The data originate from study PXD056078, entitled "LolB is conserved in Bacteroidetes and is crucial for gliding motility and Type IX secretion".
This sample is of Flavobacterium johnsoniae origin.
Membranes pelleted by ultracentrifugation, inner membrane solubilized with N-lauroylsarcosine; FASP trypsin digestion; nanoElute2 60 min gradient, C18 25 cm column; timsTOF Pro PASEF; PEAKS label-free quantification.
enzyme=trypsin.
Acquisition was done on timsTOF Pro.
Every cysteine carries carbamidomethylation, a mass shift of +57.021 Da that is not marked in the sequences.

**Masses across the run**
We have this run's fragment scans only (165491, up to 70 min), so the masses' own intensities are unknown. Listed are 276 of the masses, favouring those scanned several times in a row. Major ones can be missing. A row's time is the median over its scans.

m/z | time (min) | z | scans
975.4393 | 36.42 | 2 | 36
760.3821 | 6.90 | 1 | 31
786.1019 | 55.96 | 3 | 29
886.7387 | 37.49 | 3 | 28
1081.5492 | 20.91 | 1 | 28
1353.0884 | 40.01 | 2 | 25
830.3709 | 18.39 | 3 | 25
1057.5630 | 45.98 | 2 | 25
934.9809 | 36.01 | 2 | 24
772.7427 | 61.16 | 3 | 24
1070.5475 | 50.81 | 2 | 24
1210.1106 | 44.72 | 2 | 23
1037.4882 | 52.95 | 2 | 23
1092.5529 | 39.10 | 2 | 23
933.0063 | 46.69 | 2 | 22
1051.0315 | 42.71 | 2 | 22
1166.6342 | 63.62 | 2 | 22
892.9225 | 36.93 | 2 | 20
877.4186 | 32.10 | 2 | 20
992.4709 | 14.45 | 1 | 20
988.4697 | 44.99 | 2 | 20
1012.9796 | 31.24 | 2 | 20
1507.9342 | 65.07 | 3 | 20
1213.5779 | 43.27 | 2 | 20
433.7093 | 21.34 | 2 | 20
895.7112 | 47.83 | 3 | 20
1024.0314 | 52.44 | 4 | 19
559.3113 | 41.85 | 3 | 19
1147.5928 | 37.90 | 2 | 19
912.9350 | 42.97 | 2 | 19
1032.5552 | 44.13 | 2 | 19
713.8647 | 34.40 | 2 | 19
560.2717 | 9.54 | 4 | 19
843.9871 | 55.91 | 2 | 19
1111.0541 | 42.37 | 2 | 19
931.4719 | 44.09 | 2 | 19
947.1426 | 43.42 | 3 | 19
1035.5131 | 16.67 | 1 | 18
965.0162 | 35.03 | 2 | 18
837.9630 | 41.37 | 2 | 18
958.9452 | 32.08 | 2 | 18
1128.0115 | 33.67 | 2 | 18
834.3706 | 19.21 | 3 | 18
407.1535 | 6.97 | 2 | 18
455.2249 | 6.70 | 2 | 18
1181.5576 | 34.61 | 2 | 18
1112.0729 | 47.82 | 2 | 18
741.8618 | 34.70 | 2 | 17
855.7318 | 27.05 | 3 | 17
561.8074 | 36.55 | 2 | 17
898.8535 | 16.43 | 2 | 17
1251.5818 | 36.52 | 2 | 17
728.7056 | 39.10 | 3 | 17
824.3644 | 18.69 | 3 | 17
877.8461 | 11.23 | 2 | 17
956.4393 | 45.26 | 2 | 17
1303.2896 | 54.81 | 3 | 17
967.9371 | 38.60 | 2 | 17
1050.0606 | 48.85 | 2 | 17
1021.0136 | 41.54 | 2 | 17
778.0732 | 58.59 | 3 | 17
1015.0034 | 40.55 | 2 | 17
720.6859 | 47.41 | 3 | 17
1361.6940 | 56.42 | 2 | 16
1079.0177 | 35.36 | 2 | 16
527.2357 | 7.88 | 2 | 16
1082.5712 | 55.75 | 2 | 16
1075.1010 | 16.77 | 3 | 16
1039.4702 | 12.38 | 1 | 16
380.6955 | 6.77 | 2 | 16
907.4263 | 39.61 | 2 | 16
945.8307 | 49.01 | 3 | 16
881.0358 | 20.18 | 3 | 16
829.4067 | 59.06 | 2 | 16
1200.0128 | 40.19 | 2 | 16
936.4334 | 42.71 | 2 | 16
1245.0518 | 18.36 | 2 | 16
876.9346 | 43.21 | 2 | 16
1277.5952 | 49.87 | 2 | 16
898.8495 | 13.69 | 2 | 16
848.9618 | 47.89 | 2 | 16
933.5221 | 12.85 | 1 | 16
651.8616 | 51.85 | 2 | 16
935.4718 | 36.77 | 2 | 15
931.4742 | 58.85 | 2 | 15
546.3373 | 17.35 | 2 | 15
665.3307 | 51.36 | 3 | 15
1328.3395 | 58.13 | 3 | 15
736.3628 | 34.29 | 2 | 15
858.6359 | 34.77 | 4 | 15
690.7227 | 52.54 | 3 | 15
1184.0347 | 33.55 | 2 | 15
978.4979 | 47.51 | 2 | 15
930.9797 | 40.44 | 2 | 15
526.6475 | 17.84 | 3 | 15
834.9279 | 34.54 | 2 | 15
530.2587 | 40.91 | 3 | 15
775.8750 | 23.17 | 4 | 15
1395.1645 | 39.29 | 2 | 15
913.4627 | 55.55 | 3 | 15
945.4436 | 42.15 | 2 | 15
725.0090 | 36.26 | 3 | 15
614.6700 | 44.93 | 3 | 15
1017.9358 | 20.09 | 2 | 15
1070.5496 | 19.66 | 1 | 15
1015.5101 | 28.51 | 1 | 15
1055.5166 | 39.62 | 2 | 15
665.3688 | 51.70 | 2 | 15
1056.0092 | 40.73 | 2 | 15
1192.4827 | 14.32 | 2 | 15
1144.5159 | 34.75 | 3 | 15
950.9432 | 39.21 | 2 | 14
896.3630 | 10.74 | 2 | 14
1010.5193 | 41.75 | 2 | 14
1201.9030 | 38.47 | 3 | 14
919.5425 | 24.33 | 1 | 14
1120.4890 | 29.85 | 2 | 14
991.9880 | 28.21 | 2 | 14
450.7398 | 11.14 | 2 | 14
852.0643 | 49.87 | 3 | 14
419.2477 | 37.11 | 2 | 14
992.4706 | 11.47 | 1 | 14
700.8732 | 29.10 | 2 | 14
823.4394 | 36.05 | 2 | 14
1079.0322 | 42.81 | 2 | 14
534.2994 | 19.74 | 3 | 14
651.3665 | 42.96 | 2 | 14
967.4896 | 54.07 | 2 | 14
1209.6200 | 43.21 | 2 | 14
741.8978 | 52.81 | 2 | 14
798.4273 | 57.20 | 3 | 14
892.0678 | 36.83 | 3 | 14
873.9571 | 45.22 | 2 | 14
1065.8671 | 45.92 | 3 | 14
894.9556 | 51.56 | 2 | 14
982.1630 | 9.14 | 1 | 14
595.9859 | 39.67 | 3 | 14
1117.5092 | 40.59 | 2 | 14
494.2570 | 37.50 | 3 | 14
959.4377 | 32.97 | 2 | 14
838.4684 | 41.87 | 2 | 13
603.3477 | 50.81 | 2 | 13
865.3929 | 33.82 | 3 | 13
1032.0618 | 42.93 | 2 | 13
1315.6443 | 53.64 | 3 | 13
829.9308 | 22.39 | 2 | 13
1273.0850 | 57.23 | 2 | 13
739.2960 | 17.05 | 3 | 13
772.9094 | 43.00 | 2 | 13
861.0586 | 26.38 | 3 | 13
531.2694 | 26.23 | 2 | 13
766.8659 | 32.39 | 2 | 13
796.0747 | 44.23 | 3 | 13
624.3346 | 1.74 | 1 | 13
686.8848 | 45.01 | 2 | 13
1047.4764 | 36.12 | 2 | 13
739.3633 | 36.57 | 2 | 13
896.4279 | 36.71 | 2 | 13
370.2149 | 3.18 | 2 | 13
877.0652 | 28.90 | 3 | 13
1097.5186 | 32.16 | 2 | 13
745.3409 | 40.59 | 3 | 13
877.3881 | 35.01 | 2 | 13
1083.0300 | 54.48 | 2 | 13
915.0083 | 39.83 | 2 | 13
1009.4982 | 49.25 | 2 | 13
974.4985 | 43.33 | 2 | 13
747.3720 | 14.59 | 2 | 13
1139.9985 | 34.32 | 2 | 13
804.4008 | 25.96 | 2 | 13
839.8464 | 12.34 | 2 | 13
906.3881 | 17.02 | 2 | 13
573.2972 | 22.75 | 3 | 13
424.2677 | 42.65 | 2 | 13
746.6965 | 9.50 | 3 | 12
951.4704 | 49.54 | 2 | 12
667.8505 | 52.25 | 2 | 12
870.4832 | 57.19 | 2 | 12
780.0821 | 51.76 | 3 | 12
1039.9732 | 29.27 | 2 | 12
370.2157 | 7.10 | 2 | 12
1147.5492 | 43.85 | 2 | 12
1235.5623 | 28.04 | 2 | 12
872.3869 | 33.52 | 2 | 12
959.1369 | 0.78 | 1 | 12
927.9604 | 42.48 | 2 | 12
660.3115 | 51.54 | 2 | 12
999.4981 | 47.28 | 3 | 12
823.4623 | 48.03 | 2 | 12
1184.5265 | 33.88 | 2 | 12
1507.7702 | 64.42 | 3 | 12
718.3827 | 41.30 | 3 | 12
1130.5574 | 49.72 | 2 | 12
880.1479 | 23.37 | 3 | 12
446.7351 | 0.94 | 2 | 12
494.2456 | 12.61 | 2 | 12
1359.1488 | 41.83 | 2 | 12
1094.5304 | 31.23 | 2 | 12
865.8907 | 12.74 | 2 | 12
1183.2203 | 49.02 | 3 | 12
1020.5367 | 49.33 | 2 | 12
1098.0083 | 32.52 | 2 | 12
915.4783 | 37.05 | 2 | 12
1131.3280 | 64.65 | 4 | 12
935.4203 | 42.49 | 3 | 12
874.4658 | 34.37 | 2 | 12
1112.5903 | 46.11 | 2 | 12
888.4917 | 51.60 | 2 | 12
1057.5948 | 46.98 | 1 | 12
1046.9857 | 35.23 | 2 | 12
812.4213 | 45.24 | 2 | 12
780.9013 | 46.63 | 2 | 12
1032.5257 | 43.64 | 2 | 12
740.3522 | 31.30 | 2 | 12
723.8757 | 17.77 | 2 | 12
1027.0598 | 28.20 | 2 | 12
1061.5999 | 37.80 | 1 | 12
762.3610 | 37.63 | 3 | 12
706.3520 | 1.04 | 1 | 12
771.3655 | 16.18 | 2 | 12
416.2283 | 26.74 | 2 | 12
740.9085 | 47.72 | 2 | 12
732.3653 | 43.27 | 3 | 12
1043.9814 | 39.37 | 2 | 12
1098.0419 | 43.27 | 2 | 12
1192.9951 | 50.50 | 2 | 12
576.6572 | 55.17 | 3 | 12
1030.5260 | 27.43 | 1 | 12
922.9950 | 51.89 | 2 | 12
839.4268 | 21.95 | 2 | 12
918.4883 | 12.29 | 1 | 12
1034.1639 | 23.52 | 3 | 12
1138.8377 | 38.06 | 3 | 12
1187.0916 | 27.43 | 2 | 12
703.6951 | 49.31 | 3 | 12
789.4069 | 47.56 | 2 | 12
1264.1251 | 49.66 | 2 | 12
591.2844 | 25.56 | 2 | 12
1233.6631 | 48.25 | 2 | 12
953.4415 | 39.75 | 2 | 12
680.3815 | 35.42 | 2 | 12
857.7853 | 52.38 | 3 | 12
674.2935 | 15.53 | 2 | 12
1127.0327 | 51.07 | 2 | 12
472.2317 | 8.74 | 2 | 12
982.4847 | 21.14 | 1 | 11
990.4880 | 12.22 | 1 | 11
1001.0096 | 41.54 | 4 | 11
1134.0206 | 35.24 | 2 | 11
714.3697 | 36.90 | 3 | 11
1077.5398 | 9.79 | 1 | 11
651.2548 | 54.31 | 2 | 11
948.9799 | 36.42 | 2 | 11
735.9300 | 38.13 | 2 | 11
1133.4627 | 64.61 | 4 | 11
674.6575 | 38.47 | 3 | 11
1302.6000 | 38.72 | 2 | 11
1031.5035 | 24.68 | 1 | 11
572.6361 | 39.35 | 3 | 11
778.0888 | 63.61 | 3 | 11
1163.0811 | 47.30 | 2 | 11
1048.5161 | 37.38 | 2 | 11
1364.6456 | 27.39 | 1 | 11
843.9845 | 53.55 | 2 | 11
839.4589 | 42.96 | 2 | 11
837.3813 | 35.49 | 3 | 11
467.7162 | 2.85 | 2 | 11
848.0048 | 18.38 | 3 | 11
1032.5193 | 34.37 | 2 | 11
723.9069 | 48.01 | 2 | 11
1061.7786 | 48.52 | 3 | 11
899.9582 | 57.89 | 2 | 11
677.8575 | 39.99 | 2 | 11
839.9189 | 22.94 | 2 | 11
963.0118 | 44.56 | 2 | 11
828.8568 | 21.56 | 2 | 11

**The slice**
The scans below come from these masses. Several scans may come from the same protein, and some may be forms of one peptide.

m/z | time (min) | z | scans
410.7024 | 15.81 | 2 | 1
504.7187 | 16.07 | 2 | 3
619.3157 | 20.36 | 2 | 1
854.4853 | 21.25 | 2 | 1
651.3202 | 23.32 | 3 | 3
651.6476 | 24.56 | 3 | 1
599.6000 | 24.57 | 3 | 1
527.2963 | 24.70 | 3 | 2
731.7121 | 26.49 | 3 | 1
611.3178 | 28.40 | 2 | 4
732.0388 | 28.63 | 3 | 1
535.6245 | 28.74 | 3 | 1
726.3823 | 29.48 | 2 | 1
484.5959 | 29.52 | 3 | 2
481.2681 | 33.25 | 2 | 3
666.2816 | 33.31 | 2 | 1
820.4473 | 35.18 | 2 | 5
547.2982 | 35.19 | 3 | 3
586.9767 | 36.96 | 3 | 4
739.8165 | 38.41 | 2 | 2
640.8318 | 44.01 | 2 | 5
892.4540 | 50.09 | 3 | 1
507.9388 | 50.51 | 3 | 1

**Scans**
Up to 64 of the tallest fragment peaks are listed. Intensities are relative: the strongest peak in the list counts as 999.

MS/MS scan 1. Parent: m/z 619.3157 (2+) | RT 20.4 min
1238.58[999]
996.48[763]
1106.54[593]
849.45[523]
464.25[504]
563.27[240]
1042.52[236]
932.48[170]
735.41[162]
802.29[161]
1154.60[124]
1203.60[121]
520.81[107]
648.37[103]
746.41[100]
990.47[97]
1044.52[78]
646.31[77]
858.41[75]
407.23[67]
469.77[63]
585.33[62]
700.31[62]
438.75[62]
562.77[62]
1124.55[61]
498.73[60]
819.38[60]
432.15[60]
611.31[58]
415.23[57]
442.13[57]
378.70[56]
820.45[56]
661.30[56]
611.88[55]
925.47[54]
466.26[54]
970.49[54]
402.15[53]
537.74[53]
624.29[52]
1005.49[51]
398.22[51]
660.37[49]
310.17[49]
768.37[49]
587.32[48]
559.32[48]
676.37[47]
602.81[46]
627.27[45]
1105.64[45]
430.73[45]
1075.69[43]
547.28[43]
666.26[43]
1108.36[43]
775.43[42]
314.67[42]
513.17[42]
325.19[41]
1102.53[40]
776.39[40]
ID: IQM(ox)NSAIGPYK, high
Source protein: Glutamate dehydrogenase (SAMN05444388_109106, A0A1M5S3S6)
Explained peaks: 310.17 = y2, 325.19 = b3-64, 407.23 = y3, 464.25 = y4, 498.73 = y9(2+), 562.77 = y10(2+), 587.32 = prec-64(2+), 648.37 = y6, 661.30 = b6, 735.41 = y7, 849.45 = y8, 932.48 = y9-64, 996.48 = y9, 1106.54 = y10-18, 1124.55 = y10

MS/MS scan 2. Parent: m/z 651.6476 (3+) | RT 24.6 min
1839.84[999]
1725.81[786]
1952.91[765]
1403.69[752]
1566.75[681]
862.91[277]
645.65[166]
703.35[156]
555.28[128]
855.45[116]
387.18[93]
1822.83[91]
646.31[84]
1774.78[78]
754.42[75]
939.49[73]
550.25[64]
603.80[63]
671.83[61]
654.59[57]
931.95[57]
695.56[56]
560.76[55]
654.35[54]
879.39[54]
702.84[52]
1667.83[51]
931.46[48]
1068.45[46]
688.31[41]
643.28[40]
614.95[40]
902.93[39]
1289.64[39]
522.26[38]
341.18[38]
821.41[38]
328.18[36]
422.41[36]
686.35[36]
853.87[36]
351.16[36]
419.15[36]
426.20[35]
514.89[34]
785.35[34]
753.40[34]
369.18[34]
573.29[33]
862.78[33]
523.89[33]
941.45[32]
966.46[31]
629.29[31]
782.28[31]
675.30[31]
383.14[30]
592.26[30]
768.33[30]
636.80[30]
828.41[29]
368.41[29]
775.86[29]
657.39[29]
ID: LN(deam)GTYPTHEGEVVSYGTK, fairly high
Source protein: Probable membrane transporter protein (SAMN05444388_104268, A0A1M5MQH4)
Explained peaks: 369.18 = b4-18, 387.18 = b4, 522.26 = a5, 550.25 = b5, 555.28 = y5, 592.26 = b11-17(2+), 629.29 = b6-18, 645.65 = prec-18(3+), 654.35 = y6, 753.40 = y7, 862.91 = y16(2+), 939.49 = y9, 1403.69 = y13, 1566.75 = y14, 1822.83 = y17-17, 1839.84 = y17

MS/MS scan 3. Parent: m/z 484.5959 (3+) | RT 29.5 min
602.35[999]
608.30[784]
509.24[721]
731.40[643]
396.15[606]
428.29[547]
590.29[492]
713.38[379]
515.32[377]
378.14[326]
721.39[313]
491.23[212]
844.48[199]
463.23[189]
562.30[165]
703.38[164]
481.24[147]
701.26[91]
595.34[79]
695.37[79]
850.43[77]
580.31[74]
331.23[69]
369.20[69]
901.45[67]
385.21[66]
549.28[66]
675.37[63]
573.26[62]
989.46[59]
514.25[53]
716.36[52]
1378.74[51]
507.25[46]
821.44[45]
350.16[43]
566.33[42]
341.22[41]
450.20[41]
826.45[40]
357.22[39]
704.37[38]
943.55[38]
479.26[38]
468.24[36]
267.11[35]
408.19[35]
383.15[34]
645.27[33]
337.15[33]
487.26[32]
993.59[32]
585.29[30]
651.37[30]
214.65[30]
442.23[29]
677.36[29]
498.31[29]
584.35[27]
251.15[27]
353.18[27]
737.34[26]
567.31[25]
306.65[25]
ID: EEHIVLESSPLAK, high
Source protein: Probable membrane transporter protein (SAMN05444388_104268, A0A1M5MQH4)
Explained peaks: 214.65 = y4(2+), 251.15 = int HI, 267.11 = int EH, 331.23 = y3, 378.14 = b3-18, 385.21 = int SSPL, 396.15 = b3, 428.29 = y4, 479.26 = int EHIV, 481.24 = a4, 491.23 = b4-18, 509.24 = b4, 515.32 = y5, 580.31 = a5, 590.29 = b5-18, 602.35 = y6, 608.30 = b5, 703.38 = b6-18, 713.38 = y7-18, 721.39 = b6, 731.40 = y7, 844.48 = y8, 850.43 = b7, 943.55 = y9

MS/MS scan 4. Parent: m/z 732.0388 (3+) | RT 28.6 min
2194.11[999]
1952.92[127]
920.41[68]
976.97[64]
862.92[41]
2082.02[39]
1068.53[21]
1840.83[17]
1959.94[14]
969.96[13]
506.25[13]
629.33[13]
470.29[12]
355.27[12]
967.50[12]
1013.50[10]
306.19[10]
ID: LKLN(deam)GTYPTHEGEVVSYGTK, low
Source protein: Probable membrane transporter protein (SAMN05444388_104268, A0A1M5MQH4), if the peptide is right
Explained peaks: 355.27 = b3, 470.29 = b4, 862.92 = y16(2+), 920.41 = y17(2+), 976.97 = y18(2+), 1068.53 = y10, 1952.92 = y18, 2194.11 = prec

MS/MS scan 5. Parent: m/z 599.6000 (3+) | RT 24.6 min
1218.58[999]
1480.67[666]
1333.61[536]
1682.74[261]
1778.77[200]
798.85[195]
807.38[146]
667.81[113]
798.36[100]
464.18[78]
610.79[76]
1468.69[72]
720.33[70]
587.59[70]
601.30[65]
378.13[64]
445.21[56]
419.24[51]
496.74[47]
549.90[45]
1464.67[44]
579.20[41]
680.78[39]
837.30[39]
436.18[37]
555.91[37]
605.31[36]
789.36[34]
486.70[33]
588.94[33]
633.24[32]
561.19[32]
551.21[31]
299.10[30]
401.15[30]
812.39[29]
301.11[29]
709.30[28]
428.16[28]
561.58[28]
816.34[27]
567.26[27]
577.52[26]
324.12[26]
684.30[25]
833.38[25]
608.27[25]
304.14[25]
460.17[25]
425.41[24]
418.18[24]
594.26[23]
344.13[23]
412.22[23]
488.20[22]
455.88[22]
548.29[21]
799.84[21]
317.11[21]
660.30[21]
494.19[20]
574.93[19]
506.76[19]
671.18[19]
ID: GGSDFDPEGKSDGEIMR, high
Source protein: Glutamate dehydrogenase (SAMN05444388_109106, A0A1M5S3S6)
Explained peaks: 299.10 = b4-18, 317.11 = b4, 378.13 = int DFD, 412.22 = int PEGK, 419.24 = y3, 436.18 = a5, 464.18 = b5, 486.70 = b10-18(2+), 496.74 = y9(2+), 548.29 = y4, 551.21 = a6, 561.19 = b6-18, 561.58 = y15(3+), 579.20 = b6, 605.31 = y5, 680.78 = b14-18(2+), 720.33 = y6, 789.36 = y7-18, 798.36 = y14(2+), 807.38 = y7, 1218.58 = y11, 1333.61 = y12, 1480.67 = y13, 1682.74 = y15

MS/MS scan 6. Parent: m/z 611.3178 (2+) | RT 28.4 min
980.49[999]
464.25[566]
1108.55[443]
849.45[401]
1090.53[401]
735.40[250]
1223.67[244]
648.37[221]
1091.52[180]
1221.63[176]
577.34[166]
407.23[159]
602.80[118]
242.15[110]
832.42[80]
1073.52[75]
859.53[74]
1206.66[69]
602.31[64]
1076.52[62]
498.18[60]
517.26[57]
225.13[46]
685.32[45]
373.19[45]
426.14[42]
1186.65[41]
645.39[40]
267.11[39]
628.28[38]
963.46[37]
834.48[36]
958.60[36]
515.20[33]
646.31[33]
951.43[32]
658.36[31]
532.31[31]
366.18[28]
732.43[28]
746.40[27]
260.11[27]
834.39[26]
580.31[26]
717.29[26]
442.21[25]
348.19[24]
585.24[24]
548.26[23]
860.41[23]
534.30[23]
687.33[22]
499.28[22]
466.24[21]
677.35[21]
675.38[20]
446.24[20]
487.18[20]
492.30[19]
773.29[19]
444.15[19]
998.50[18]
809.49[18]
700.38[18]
Against scan 1, this peptide measures about 16.00 Da lighter. Shared peaks include that scan's y3, y4, y6, y7 and y8. Moved by the same mass: that scan's y9 to 980.49, y10 to 1108.55.
ID: IQMNSAIGPYK, high
Source protein: Glutamate dehydrogenase (SAMN05444388_109106, A0A1M5S3S6)
Explained peaks: 225.13 = b2-17, 260.11 = int QM, 373.19 = b3, 407.23 = y3, 446.24 = y4-18, 464.25 = y4, 577.34 = y5, 602.80 = prec-17(2+), 628.28 = b6-17, 648.37 = y6, 735.40 = y7, 832.42 = y8-17, 849.45 = y8, 963.46 = y9-17, 980.49 = y9, 1090.53 = y10-18, 1091.52 = y10-17, 1108.55 = y10, 1221.63 = prec

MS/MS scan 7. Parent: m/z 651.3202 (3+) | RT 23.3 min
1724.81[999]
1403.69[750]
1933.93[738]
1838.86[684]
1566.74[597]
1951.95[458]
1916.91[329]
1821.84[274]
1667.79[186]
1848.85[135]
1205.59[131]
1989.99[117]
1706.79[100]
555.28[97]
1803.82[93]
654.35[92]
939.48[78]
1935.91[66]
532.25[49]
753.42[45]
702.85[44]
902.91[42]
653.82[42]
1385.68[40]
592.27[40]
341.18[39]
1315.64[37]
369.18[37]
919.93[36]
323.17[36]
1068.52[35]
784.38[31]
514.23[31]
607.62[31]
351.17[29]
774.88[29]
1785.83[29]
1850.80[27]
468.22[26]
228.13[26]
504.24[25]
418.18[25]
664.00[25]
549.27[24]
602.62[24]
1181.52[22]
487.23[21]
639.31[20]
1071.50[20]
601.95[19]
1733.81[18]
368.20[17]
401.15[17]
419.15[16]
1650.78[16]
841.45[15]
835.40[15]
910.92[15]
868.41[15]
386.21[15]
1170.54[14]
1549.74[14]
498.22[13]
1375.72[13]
Relative to scan 2, this peptide measures about 0.98 Da lighter. Recurring here: that scan's y5, y6, y7, y9, y13 and y14. Shifted by that mass: scan 2's b4 to 386.21, b5 to 549.27, y17 to 1838.86.
ID: LNGTYPTHEGEVVSYGTK, high
Source protein: Probable membrane transporter protein (SAMN05444388_104268, A0A1M5MQH4)
Explained peaks: 228.13 = b2, 368.20 = b4-18, 369.18 = b4-17, 386.21 = b4, 532.25 = b5-17, 549.27 = b5, 555.28 = y5, 653.82 = y12(2+), 654.35 = y6, 753.42 = y7, 774.88 = y14-18(2+), 910.92 = y17-18(2+), 919.93 = y17(2+), 939.48 = y9, 1068.52 = y10, 1181.52 = b11-18, 1205.59 = y11, 1385.68 = y13-18, 1403.69 = y13, 1549.74 = y14-17, 1566.74 = y14, 1650.78 = y15-17, 1667.79 = y15, 1706.79 = y16-18, 1724.81 = y16, 1821.84 = y17-17, 1838.86 = y17, 1951.95 = prec

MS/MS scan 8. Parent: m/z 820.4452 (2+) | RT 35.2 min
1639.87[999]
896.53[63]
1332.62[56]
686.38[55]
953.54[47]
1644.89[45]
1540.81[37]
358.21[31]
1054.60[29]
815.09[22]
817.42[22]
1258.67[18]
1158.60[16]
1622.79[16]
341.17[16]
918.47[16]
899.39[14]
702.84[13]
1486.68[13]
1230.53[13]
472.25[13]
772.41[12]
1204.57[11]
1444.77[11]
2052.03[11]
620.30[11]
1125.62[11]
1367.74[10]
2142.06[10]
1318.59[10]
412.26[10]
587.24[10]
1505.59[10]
ID: VPWVDDKGEIIVNR, low
Source protein: Glutamate dehydrogenase (SAMN05444388_109106, A0A1M5S3S6), if the peptide is right
Explained peaks: 1158.60 = y10, 1540.81 = y13, 1639.87 = prec
Likely interfering peptide: IGQLNQYTGDNQATGPITINPNK (3+, m/z 819.75): 358.21 = y3, 412.26 = b4, 472.25 = y4, 817.42 = b7, 918.47 = b8, 953.54 = y9, 1125.62 = y11, 1332.62 = b12

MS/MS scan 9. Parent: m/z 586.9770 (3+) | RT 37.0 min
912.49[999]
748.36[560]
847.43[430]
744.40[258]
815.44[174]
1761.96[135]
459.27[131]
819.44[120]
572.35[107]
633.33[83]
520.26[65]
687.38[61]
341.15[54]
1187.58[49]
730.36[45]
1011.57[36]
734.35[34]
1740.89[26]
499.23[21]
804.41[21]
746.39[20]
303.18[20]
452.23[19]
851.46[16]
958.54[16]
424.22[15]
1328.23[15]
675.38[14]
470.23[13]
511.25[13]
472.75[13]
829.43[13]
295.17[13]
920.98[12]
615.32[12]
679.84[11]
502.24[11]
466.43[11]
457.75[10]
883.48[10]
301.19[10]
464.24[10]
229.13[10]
ID: HIGPDLDVPAGDIGVGAR, high
Source protein: Glutamate dehydrogenase (SAMN05444388_109106, A0A1M5S3S6)
Explained peaks: 229.13 = y2-17, 303.18 = y3, 341.15 = int PAGD, 424.22 = b8(2+), 459.27 = y5, 472.75 = b9(2+), 502.24 = b5-18, 511.25 = int PAGDIG, 520.26 = b5, 572.35 = y6, 615.32 = b6-18, 687.38 = y7, 730.36 = b7-18, 744.40 = y8, 748.36 = b7, 815.44 = y9, 819.44 = a8, 829.43 = b8-18, 847.43 = b8, 912.49 = y10, 1011.57 = y11, 1187.58 = b12

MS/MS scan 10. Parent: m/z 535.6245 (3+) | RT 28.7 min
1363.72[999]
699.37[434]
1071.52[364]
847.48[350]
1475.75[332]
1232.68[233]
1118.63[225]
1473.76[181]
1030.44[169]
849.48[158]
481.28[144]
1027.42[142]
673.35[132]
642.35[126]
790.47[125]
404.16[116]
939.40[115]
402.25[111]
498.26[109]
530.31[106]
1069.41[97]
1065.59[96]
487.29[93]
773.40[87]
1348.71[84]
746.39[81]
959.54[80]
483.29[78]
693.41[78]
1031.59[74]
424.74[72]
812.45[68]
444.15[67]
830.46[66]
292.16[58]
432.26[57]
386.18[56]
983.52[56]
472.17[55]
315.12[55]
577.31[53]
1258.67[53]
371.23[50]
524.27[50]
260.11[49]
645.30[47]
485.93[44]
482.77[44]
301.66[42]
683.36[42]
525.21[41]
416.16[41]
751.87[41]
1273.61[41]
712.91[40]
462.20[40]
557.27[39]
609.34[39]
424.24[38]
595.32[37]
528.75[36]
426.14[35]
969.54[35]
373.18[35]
Relative to scan 6, the neutral mass is about 383.23 Da heavier. Recurring here: that scan's b3. Shifted by that mass: that scan's y3 to 790.47 (y7 here), y4 to 847.48 (y8 here), y6 to 1031.59 (y10 here), y7 to 1118.63 (y11 here), y8 to 1232.68 (y12 here).
ID: IQMNSAIGPYKGGIR, high
Source protein: Glutamate dehydrogenase (SAMN05444388_109106, A0A1M5S3S6)
Explained peaks: 373.18 = b3, 402.25 = y4, 404.16 = int MNSA, 424.24 = y8(2+), 645.30 = b6, 673.35 = y13-18(2+), 693.41 = y6, 746.39 = y14(2+), 790.47 = y7, 830.46 = y8-17, 847.48 = y8, 1031.59 = y10, 1118.63 = y11, 1232.68 = y12, 1363.72 = y13, 1473.76 = y14-18

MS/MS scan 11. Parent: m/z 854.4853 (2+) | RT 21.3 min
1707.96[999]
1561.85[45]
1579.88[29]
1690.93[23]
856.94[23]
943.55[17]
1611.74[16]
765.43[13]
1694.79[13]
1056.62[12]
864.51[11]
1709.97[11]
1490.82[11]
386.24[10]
Compared with scan 3, the neutral mass is about 256.19 Da heavier. Shared peaks include scan 3's y9. Shifted by that mass: that scan's b4 to 765.43 (b6 here), b5 to 864.51 (b7 here).
ID: KKEEHIVLESSPLAK, fairly high
Source protein: Probable membrane transporter protein (SAMN05444388_104268, A0A1M5MQH4)
Explained peaks: 386.24 = b3, 765.43 = b6, 864.51 = b7, 943.55 = y9, 1056.62 = y10, 1490.82 = b13, 1561.85 = b14, 1579.88 = y14, 1707.96 = prec

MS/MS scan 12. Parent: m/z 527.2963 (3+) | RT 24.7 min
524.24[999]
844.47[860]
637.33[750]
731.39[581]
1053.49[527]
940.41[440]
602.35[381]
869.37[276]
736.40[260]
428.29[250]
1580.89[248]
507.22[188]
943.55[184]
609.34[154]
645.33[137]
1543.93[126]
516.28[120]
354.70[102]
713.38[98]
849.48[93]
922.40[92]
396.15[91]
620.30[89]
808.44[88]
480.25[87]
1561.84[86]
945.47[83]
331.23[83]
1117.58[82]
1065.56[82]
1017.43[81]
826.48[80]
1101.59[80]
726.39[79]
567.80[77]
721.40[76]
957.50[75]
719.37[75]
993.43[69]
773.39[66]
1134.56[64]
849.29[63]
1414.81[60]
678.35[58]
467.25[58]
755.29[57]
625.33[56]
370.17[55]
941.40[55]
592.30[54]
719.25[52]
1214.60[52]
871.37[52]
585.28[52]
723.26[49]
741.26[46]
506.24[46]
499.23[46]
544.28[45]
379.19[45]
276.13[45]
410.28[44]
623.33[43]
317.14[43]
Against scan 3, this peptide measures about 128.10 Da heavier. The peaks in common include scan 3's y3, y4, y6, y7, y8 and y9. Shifted by that mass: scan 3's b3 to 524.24 (b4 here), b4 to 637.33 (b5 here), b5 to 736.40 (b6 here), b6 to 849.48 (b7 here).
ID: KEEHIVLESSPLAK, high
Source protein: Probable membrane transporter protein (SAMN05444388_104268, A0A1M5MQH4)
Explained peaks: 331.23 = y3, 396.15 = int EEH, 410.28 = y4-18, 428.29 = y4, 506.24 = b4-18, 507.22 = b4-17, 524.24 = b4, 567.80 = b10-18(2+), 602.35 = y6, 609.34 = a5, 620.30 = b5-17, 625.33 = b11(2+), 637.33 = b5, 713.38 = y7-18, 719.37 = b6-17, 726.39 = y13(2+), 731.39 = y7, 736.40 = b6, 826.48 = y8-18, 844.47 = y8, 849.48 = b7, 943.55 = y9, 1065.56 = b9, 1134.56 = b10-18

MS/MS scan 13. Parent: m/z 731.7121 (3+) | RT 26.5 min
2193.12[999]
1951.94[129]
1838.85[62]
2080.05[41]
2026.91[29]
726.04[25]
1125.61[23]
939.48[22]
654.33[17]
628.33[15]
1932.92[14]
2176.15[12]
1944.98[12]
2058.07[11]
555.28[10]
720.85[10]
Against scan 7, this peptide measures about 241.18 Da heavier. The peaks in common include that scan's y5, y9 and y17.
ID: LKLNGTYPTHEGEVVSYGTK, fairly high
Source protein: Probable membrane transporter protein (SAMN05444388_104268, A0A1M5MQH4)
Explained peaks: 555.28 = y5, 720.85 = b13(2+), 726.04 = prec-17(3+), 939.48 = y9, 1125.61 = b10, 1838.85 = y17, 1951.94 = y18, 2080.05 = y19, 2193.12 = prec

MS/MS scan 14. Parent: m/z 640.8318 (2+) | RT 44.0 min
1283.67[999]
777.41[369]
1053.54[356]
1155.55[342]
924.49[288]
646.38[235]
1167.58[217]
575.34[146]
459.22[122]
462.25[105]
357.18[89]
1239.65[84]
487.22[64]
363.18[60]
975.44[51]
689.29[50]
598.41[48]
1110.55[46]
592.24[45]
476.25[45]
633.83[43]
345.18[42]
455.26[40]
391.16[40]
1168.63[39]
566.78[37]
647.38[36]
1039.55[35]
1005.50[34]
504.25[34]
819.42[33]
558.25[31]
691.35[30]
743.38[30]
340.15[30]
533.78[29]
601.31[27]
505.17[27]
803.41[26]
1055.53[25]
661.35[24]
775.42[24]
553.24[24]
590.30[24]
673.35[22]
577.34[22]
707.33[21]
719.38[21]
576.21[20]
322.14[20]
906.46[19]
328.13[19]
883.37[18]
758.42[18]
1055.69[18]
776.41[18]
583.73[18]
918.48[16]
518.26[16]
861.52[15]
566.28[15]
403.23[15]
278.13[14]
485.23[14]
ID: INEFMALVESK, high
Source protein: Glutamate dehydrogenase (SAMN05444388_109106, A0A1M5S3S6)
Explained peaks: 340.15 = b3-17, 345.18 = y3-18, 357.18 = b3, 363.18 = y3, 391.16 = int NEF, 462.25 = y4, 487.22 = b4-17, 504.25 = b4, 518.26 = y9-18(2+), 575.34 = y5, 646.38 = y6, 689.29 = b6-17, 777.41 = y7, 819.42 = b7, 906.46 = y8-18, 918.48 = b8, 924.49 = y8, 1053.54 = y9, 1167.58 = y10

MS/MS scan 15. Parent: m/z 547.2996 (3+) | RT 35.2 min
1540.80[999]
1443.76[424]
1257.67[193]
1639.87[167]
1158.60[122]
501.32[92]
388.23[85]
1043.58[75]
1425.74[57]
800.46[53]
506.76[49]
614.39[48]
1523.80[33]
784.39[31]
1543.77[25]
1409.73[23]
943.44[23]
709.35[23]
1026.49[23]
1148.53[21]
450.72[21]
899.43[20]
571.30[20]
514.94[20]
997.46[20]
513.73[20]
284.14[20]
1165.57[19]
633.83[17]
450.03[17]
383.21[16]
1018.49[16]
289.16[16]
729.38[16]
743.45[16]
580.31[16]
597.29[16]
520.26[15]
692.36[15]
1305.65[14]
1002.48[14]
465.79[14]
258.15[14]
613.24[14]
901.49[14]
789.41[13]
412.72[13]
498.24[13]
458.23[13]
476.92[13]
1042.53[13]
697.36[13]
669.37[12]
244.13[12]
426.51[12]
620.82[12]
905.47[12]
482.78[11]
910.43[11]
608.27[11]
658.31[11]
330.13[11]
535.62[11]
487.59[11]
ID: VPWVDDKGEIIVNR, high
Source protein: Glutamate dehydrogenase (SAMN05444388_109106, A0A1M5S3S6)
Explained peaks: 244.13 = int DK, 289.16 = y2, 330.13 = int VDD, 383.21 = b3, 388.23 = y3, 458.23 = int VDDK, 498.24 = int PWVD, 501.32 = y4, 571.30 = y10-17(2+), 597.29 = b5, 614.39 = y5, 620.82 = y11-17(2+), 743.45 = y6, 800.46 = y7, 1026.49 = b9, 1043.58 = y9, 1158.60 = y10, 1257.67 = y11, 1425.74 = y12-18, 1443.76 = y12, 1523.80 = y13-17, 1540.80 = y13, 1639.87 = prec

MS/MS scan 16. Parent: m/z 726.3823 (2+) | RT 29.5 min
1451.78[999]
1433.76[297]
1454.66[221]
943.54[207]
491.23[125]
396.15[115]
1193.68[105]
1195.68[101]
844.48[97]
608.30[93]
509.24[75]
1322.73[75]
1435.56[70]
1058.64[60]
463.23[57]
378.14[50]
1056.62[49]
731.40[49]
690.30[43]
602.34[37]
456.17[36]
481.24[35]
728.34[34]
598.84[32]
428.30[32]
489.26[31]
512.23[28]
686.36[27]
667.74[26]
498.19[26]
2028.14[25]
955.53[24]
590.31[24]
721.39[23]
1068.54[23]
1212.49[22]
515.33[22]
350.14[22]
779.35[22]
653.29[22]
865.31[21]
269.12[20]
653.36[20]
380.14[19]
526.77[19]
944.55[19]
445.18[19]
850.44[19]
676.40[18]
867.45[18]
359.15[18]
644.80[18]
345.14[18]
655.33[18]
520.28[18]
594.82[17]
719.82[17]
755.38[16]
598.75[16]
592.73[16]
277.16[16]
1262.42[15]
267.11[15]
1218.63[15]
Same neutral mass as scan 3, at another charge and at about the same time. Shared peaks include scan 3's b6, b7, y4, y5, y6, y7, y8 and y9.
ID: EEHIVLESSPLAK, fairly high
Source protein: Probable membrane transporter protein (SAMN05444388_104268, A0A1M5MQH4)
Explained peaks: 378.14 = b3-18, 396.15 = b3, 428.30 = y4, 481.24 = a4, 491.23 = b4-18, 509.24 = b4, 515.33 = y5, 602.34 = y6, 608.30 = b5, 653.36 = y12-17(2+), 721.39 = b6, 731.40 = y7, 844.48 = y8, 850.44 = b7, 943.54 = y9, 1056.62 = y10, 1193.68 = y11, 1322.73 = y12, 1451.78 = prec

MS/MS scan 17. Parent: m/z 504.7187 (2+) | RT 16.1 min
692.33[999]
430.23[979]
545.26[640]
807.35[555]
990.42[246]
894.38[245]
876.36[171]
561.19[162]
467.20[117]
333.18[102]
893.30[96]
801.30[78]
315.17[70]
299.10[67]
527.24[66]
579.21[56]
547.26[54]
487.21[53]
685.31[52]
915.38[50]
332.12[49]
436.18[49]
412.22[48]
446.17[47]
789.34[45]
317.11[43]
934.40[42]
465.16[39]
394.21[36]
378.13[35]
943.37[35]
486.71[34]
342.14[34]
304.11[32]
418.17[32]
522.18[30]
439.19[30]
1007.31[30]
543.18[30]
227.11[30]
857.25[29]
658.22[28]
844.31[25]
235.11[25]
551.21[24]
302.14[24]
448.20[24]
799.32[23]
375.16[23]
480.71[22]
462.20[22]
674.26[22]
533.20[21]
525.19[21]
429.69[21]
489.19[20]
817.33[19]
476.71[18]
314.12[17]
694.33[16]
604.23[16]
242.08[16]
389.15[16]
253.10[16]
Relative to scan 5, this peptide measures about 788.36 Da lighter. The peaks in common include scan 5's b4 and b6. Shifted by that mass: scan 5's y11 to 430.23 (y4 here), y12 to 545.26 (y5 here), y13 to 692.33 (y6 here), y15 to 894.38 (y8 here).
ID: GGSDFDPEGK, high
Source protein: Glutamate dehydrogenase (SAMN05444388_109106, A0A1M5S3S6)
Explained peaks: 299.10 = b4-18, 315.17 = y3-18, 317.11 = b4, 333.18 = y3, 412.22 = y4-18, 430.23 = y4, 446.17 = b5-18, 465.16 = int SDFD, 467.20 = y9-18(2+), 527.24 = y5-18, 545.26 = y5, 551.21 = a6, 561.19 = b6-18, 579.21 = b6, 692.33 = y6, 789.34 = y7-18, 807.35 = y7, 844.31 = b9-18, 894.38 = y8

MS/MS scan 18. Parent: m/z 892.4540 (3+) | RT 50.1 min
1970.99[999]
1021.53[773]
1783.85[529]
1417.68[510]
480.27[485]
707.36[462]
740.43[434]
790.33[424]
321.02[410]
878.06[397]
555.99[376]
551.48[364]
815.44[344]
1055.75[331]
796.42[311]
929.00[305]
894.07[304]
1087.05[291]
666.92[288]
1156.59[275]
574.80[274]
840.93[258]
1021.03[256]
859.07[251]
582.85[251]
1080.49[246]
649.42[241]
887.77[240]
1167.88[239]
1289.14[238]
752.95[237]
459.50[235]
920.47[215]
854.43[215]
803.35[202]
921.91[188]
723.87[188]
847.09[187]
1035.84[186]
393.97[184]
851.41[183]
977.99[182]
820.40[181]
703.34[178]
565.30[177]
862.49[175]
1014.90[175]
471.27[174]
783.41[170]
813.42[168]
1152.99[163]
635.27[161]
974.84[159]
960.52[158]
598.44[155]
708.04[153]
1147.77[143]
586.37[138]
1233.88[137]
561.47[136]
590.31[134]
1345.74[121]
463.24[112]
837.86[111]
ID: INEFMALVESKNPNEPEFLQAVR, low
Source protein: Glutamate dehydrogenase (SAMN05444388_109106, A0A1M5S3S6), if the peptide is right
Explained peaks: 471.27 = y8-18(2+), 480.27 = y8(2+), 586.37 = y5, 707.36 = y12(2+), 862.49 = y7, 920.47 = y16-17(2+), 929.00 = y16(2+), 1021.03 = y18(2+)

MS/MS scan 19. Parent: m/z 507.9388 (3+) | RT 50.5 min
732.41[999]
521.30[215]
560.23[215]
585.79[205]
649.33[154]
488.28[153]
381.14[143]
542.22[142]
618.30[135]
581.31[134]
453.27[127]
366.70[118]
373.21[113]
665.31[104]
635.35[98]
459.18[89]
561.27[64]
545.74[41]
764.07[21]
ID: EFAETVIPFIAER, fairly high
Source protein: Glutamate dehydrogenase (SAMN05444388_109106, A0A1M5S3S6)
Explained peaks: 366.70 = y6(2+), 459.18 = b4-18, 488.28 = y4, 560.23 = b5-18, 635.35 = y5, 732.41 = y6

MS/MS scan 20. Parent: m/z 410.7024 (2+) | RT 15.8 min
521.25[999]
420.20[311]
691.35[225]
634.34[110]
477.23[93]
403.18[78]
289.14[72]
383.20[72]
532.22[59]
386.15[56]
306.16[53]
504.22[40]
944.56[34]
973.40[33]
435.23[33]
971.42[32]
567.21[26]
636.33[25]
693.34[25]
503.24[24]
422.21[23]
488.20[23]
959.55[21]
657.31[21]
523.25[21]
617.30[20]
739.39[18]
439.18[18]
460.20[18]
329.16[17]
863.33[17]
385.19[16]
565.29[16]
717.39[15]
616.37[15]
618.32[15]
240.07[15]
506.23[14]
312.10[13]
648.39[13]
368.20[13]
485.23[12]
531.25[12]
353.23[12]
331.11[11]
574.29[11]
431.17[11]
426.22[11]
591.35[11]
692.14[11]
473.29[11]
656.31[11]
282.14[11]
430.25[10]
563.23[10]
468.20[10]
ID: EGITNMR, high
Source protein: Probable membrane transporter protein (SAMN05444388_104268, A0A1M5MQH4)
Explained peaks: 282.14 = b3-18, 289.14 = y2-17, 306.16 = y2, 383.20 = b4-18, 403.18 = y3-17, 420.20 = y3, 503.24 = y4-18, 504.22 = y4-17, 521.25 = y4, 617.30 = y5-17, 634.34 = y5, 691.35 = y6

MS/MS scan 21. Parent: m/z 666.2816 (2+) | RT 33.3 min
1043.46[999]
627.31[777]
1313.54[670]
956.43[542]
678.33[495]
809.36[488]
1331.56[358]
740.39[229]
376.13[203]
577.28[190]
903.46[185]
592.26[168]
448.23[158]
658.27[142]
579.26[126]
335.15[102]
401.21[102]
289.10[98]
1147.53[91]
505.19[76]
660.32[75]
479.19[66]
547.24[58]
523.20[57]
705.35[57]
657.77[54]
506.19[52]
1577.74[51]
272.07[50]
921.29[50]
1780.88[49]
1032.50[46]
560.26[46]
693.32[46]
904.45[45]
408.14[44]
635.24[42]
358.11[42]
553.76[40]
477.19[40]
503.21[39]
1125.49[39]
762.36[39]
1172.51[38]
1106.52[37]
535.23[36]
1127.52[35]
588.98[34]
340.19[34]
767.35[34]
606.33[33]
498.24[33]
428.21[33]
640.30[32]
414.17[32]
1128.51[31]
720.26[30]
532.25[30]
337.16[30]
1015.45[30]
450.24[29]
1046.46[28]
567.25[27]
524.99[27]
ID: CQSFMTELCR, high
Source protein: Glutamate dehydrogenase (SAMN05444388_109106, A0A1M5S3S6)
Explained peaks: 272.07 = b2-17, 289.10 = b2, 335.15 = y2, 358.11 = b3-18, 376.13 = b3, 448.23 = y3, 505.19 = b4-18, 523.20 = b4, 560.26 = y4-17, 577.28 = y4, 657.77 = prec-17(2+), 660.32 = y5-18, 678.33 = y5, 809.36 = y6, 956.43 = y7, 1043.46 = y8, 1331.56 = prec

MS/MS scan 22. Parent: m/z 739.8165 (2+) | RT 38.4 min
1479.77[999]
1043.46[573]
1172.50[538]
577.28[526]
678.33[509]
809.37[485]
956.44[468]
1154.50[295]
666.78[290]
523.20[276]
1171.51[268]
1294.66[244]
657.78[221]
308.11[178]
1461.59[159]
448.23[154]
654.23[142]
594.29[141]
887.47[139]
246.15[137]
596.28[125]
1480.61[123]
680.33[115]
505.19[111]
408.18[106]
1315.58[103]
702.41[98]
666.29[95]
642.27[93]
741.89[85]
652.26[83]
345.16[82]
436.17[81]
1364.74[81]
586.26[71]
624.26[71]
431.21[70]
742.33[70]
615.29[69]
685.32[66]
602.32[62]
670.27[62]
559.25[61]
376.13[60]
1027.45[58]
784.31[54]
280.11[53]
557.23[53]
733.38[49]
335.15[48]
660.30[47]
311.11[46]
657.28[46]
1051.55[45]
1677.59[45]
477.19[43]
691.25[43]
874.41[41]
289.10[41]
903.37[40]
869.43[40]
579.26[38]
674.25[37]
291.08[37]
Compared with scan 21, the neutral mass is about 147.07 Da heavier. The peaks in common include that scan's y2, y3, y4, y5, y6, y7 and y8. Shifted by that mass: that scan's b2 to 436.17 (b3 here), b3 to 523.20 (b4 here), b4 to 670.27 (b5 here).
ID: FCQSFMTELCR, high
Source protein: Glutamate dehydrogenase (SAMN05444388_109106, A0A1M5S3S6)
Explained peaks: 280.11 = a2, 289.10 = int CQ, 308.11 = b2, 335.15 = y2, 431.21 = y3-17, 436.17 = b3, 448.23 = y3, 505.19 = b4-18, 523.20 = b4, 577.28 = y4, 586.26 = y9(2+), 642.27 = a5, 652.26 = b5-18, 657.28 = y10-18(2+), 657.78 = y10-17(2+), 666.29 = y10(2+), 670.27 = b5, 678.33 = y5, 809.37 = y6, 956.44 = y7, 1043.46 = y8, 1154.50 = y9-17, 1171.51 = y9

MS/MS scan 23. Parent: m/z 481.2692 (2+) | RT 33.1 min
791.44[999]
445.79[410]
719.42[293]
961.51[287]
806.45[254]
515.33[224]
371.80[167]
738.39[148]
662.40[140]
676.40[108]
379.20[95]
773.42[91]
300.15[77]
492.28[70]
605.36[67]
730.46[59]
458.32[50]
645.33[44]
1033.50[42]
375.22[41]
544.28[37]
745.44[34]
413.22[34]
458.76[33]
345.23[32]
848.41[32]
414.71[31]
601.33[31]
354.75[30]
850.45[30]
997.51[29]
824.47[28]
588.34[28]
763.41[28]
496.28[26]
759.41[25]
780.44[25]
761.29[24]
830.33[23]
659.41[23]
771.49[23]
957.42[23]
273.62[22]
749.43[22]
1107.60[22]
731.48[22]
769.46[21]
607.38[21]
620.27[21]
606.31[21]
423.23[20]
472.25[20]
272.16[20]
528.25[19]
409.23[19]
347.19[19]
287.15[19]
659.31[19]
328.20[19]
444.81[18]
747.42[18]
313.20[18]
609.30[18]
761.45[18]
ID: unknown

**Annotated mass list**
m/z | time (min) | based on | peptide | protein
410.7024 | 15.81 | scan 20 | EGITNMR | Probable membrane transporter protein (A0A1M5MQH4)
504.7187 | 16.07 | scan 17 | GGSDFDPEGK | Glutamate dehydrogenase (A0A1M5S3S6)
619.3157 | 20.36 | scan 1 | IQM(ox)NSAIGPYK | Glutamate dehydrogenase (A0A1M5S3S6)
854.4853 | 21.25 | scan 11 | KKEEHIVLESSPLAK | Probable membrane transporter protein (A0A1M5MQH4)
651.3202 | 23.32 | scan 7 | LNGTYPTHEGEVVSYGTK | Probable membrane transporter protein (A0A1M5MQH4)
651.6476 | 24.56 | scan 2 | LN(deam)GTYPTHEGEVVSYGTK | Probable membrane transporter protein (A0A1M5MQH4)
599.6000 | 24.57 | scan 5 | GGSDFDPEGKSDGEIMR | Glutamate dehydrogenase (A0A1M5S3S6)
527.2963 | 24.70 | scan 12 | KEEHIVLESSPLAK | Probable membrane transporter protein (A0A1M5MQH4)
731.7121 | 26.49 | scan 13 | LKLNGTYPTHEGEVVSYGTK | Probable membrane transporter protein (A0A1M5MQH4)
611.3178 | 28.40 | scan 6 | IQMNSAIGPYK | Glutamate dehydrogenase (A0A1M5S3S6)
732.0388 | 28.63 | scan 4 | LKLN(deam)GTYPTHEGEVVSYGTK (uncertain) | Probable membrane transporter protein (A0A1M5MQH4), if the peptide is right
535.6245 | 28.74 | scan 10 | IQMNSAIGPYKGGIR | Glutamate dehydrogenase (A0A1M5S3S6)
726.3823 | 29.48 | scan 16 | EEHIVLESSPLAK | Probable membrane transporter protein (A0A1M5MQH4)
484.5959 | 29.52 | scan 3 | EEHIVLESSPLAK | Probable membrane transporter protein (A0A1M5MQH4)
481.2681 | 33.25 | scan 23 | unassigned | -
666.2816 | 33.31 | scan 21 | CQSFMTELCR | Glutamate dehydrogenase (A0A1M5S3S6)
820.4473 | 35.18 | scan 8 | VPWVDDKGEIIVNR (uncertain) | Glutamate dehydrogenase (A0A1M5S3S6), if the peptide is right
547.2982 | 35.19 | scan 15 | VPWVDDKGEIIVNR | Glutamate dehydrogenase (A0A1M5S3S6)
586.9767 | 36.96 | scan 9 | HIGPDLDVPAGDIGVGAR | Glutamate dehydrogenase (A0A1M5S3S6)
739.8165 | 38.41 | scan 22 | FCQSFMTELCR | Glutamate dehydrogenase (A0A1M5S3S6)
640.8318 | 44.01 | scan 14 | INEFMALVESK | Glutamate dehydrogenase (A0A1M5S3S6)
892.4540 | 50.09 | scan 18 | INEFMALVESKNPNEPEFLQAVR (uncertain) | Glutamate dehydrogenase (A0A1M5S3S6), if the peptide is right
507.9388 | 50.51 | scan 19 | EFAETVIPFIAER | Glutamate dehydrogenase (A0A1M5S3S6)

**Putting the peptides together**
- Scans 1, 5, 6, 9, 10, 14, 15, 17, 19, 21 and 22: 10 peptides of Glutamate dehydrogenase (SAMN05444388_109106, A0A1M5S3S6). These scans cover residues 5-15, 28-40, 63-76, 80-94 and 127-172 of its 447 residues. Scans 8 and 18 may belong here too.
- Scans 2, 3, 7, 11, 12, 13, 16 and 20: 6 peptides of Probable membrane transporter protein (SAMN05444388_104268, A0A1M5MQH4). These scans cover residues 69-75, 121-135 and 137-156 of its 278 residues. Scan 4 may belong here too.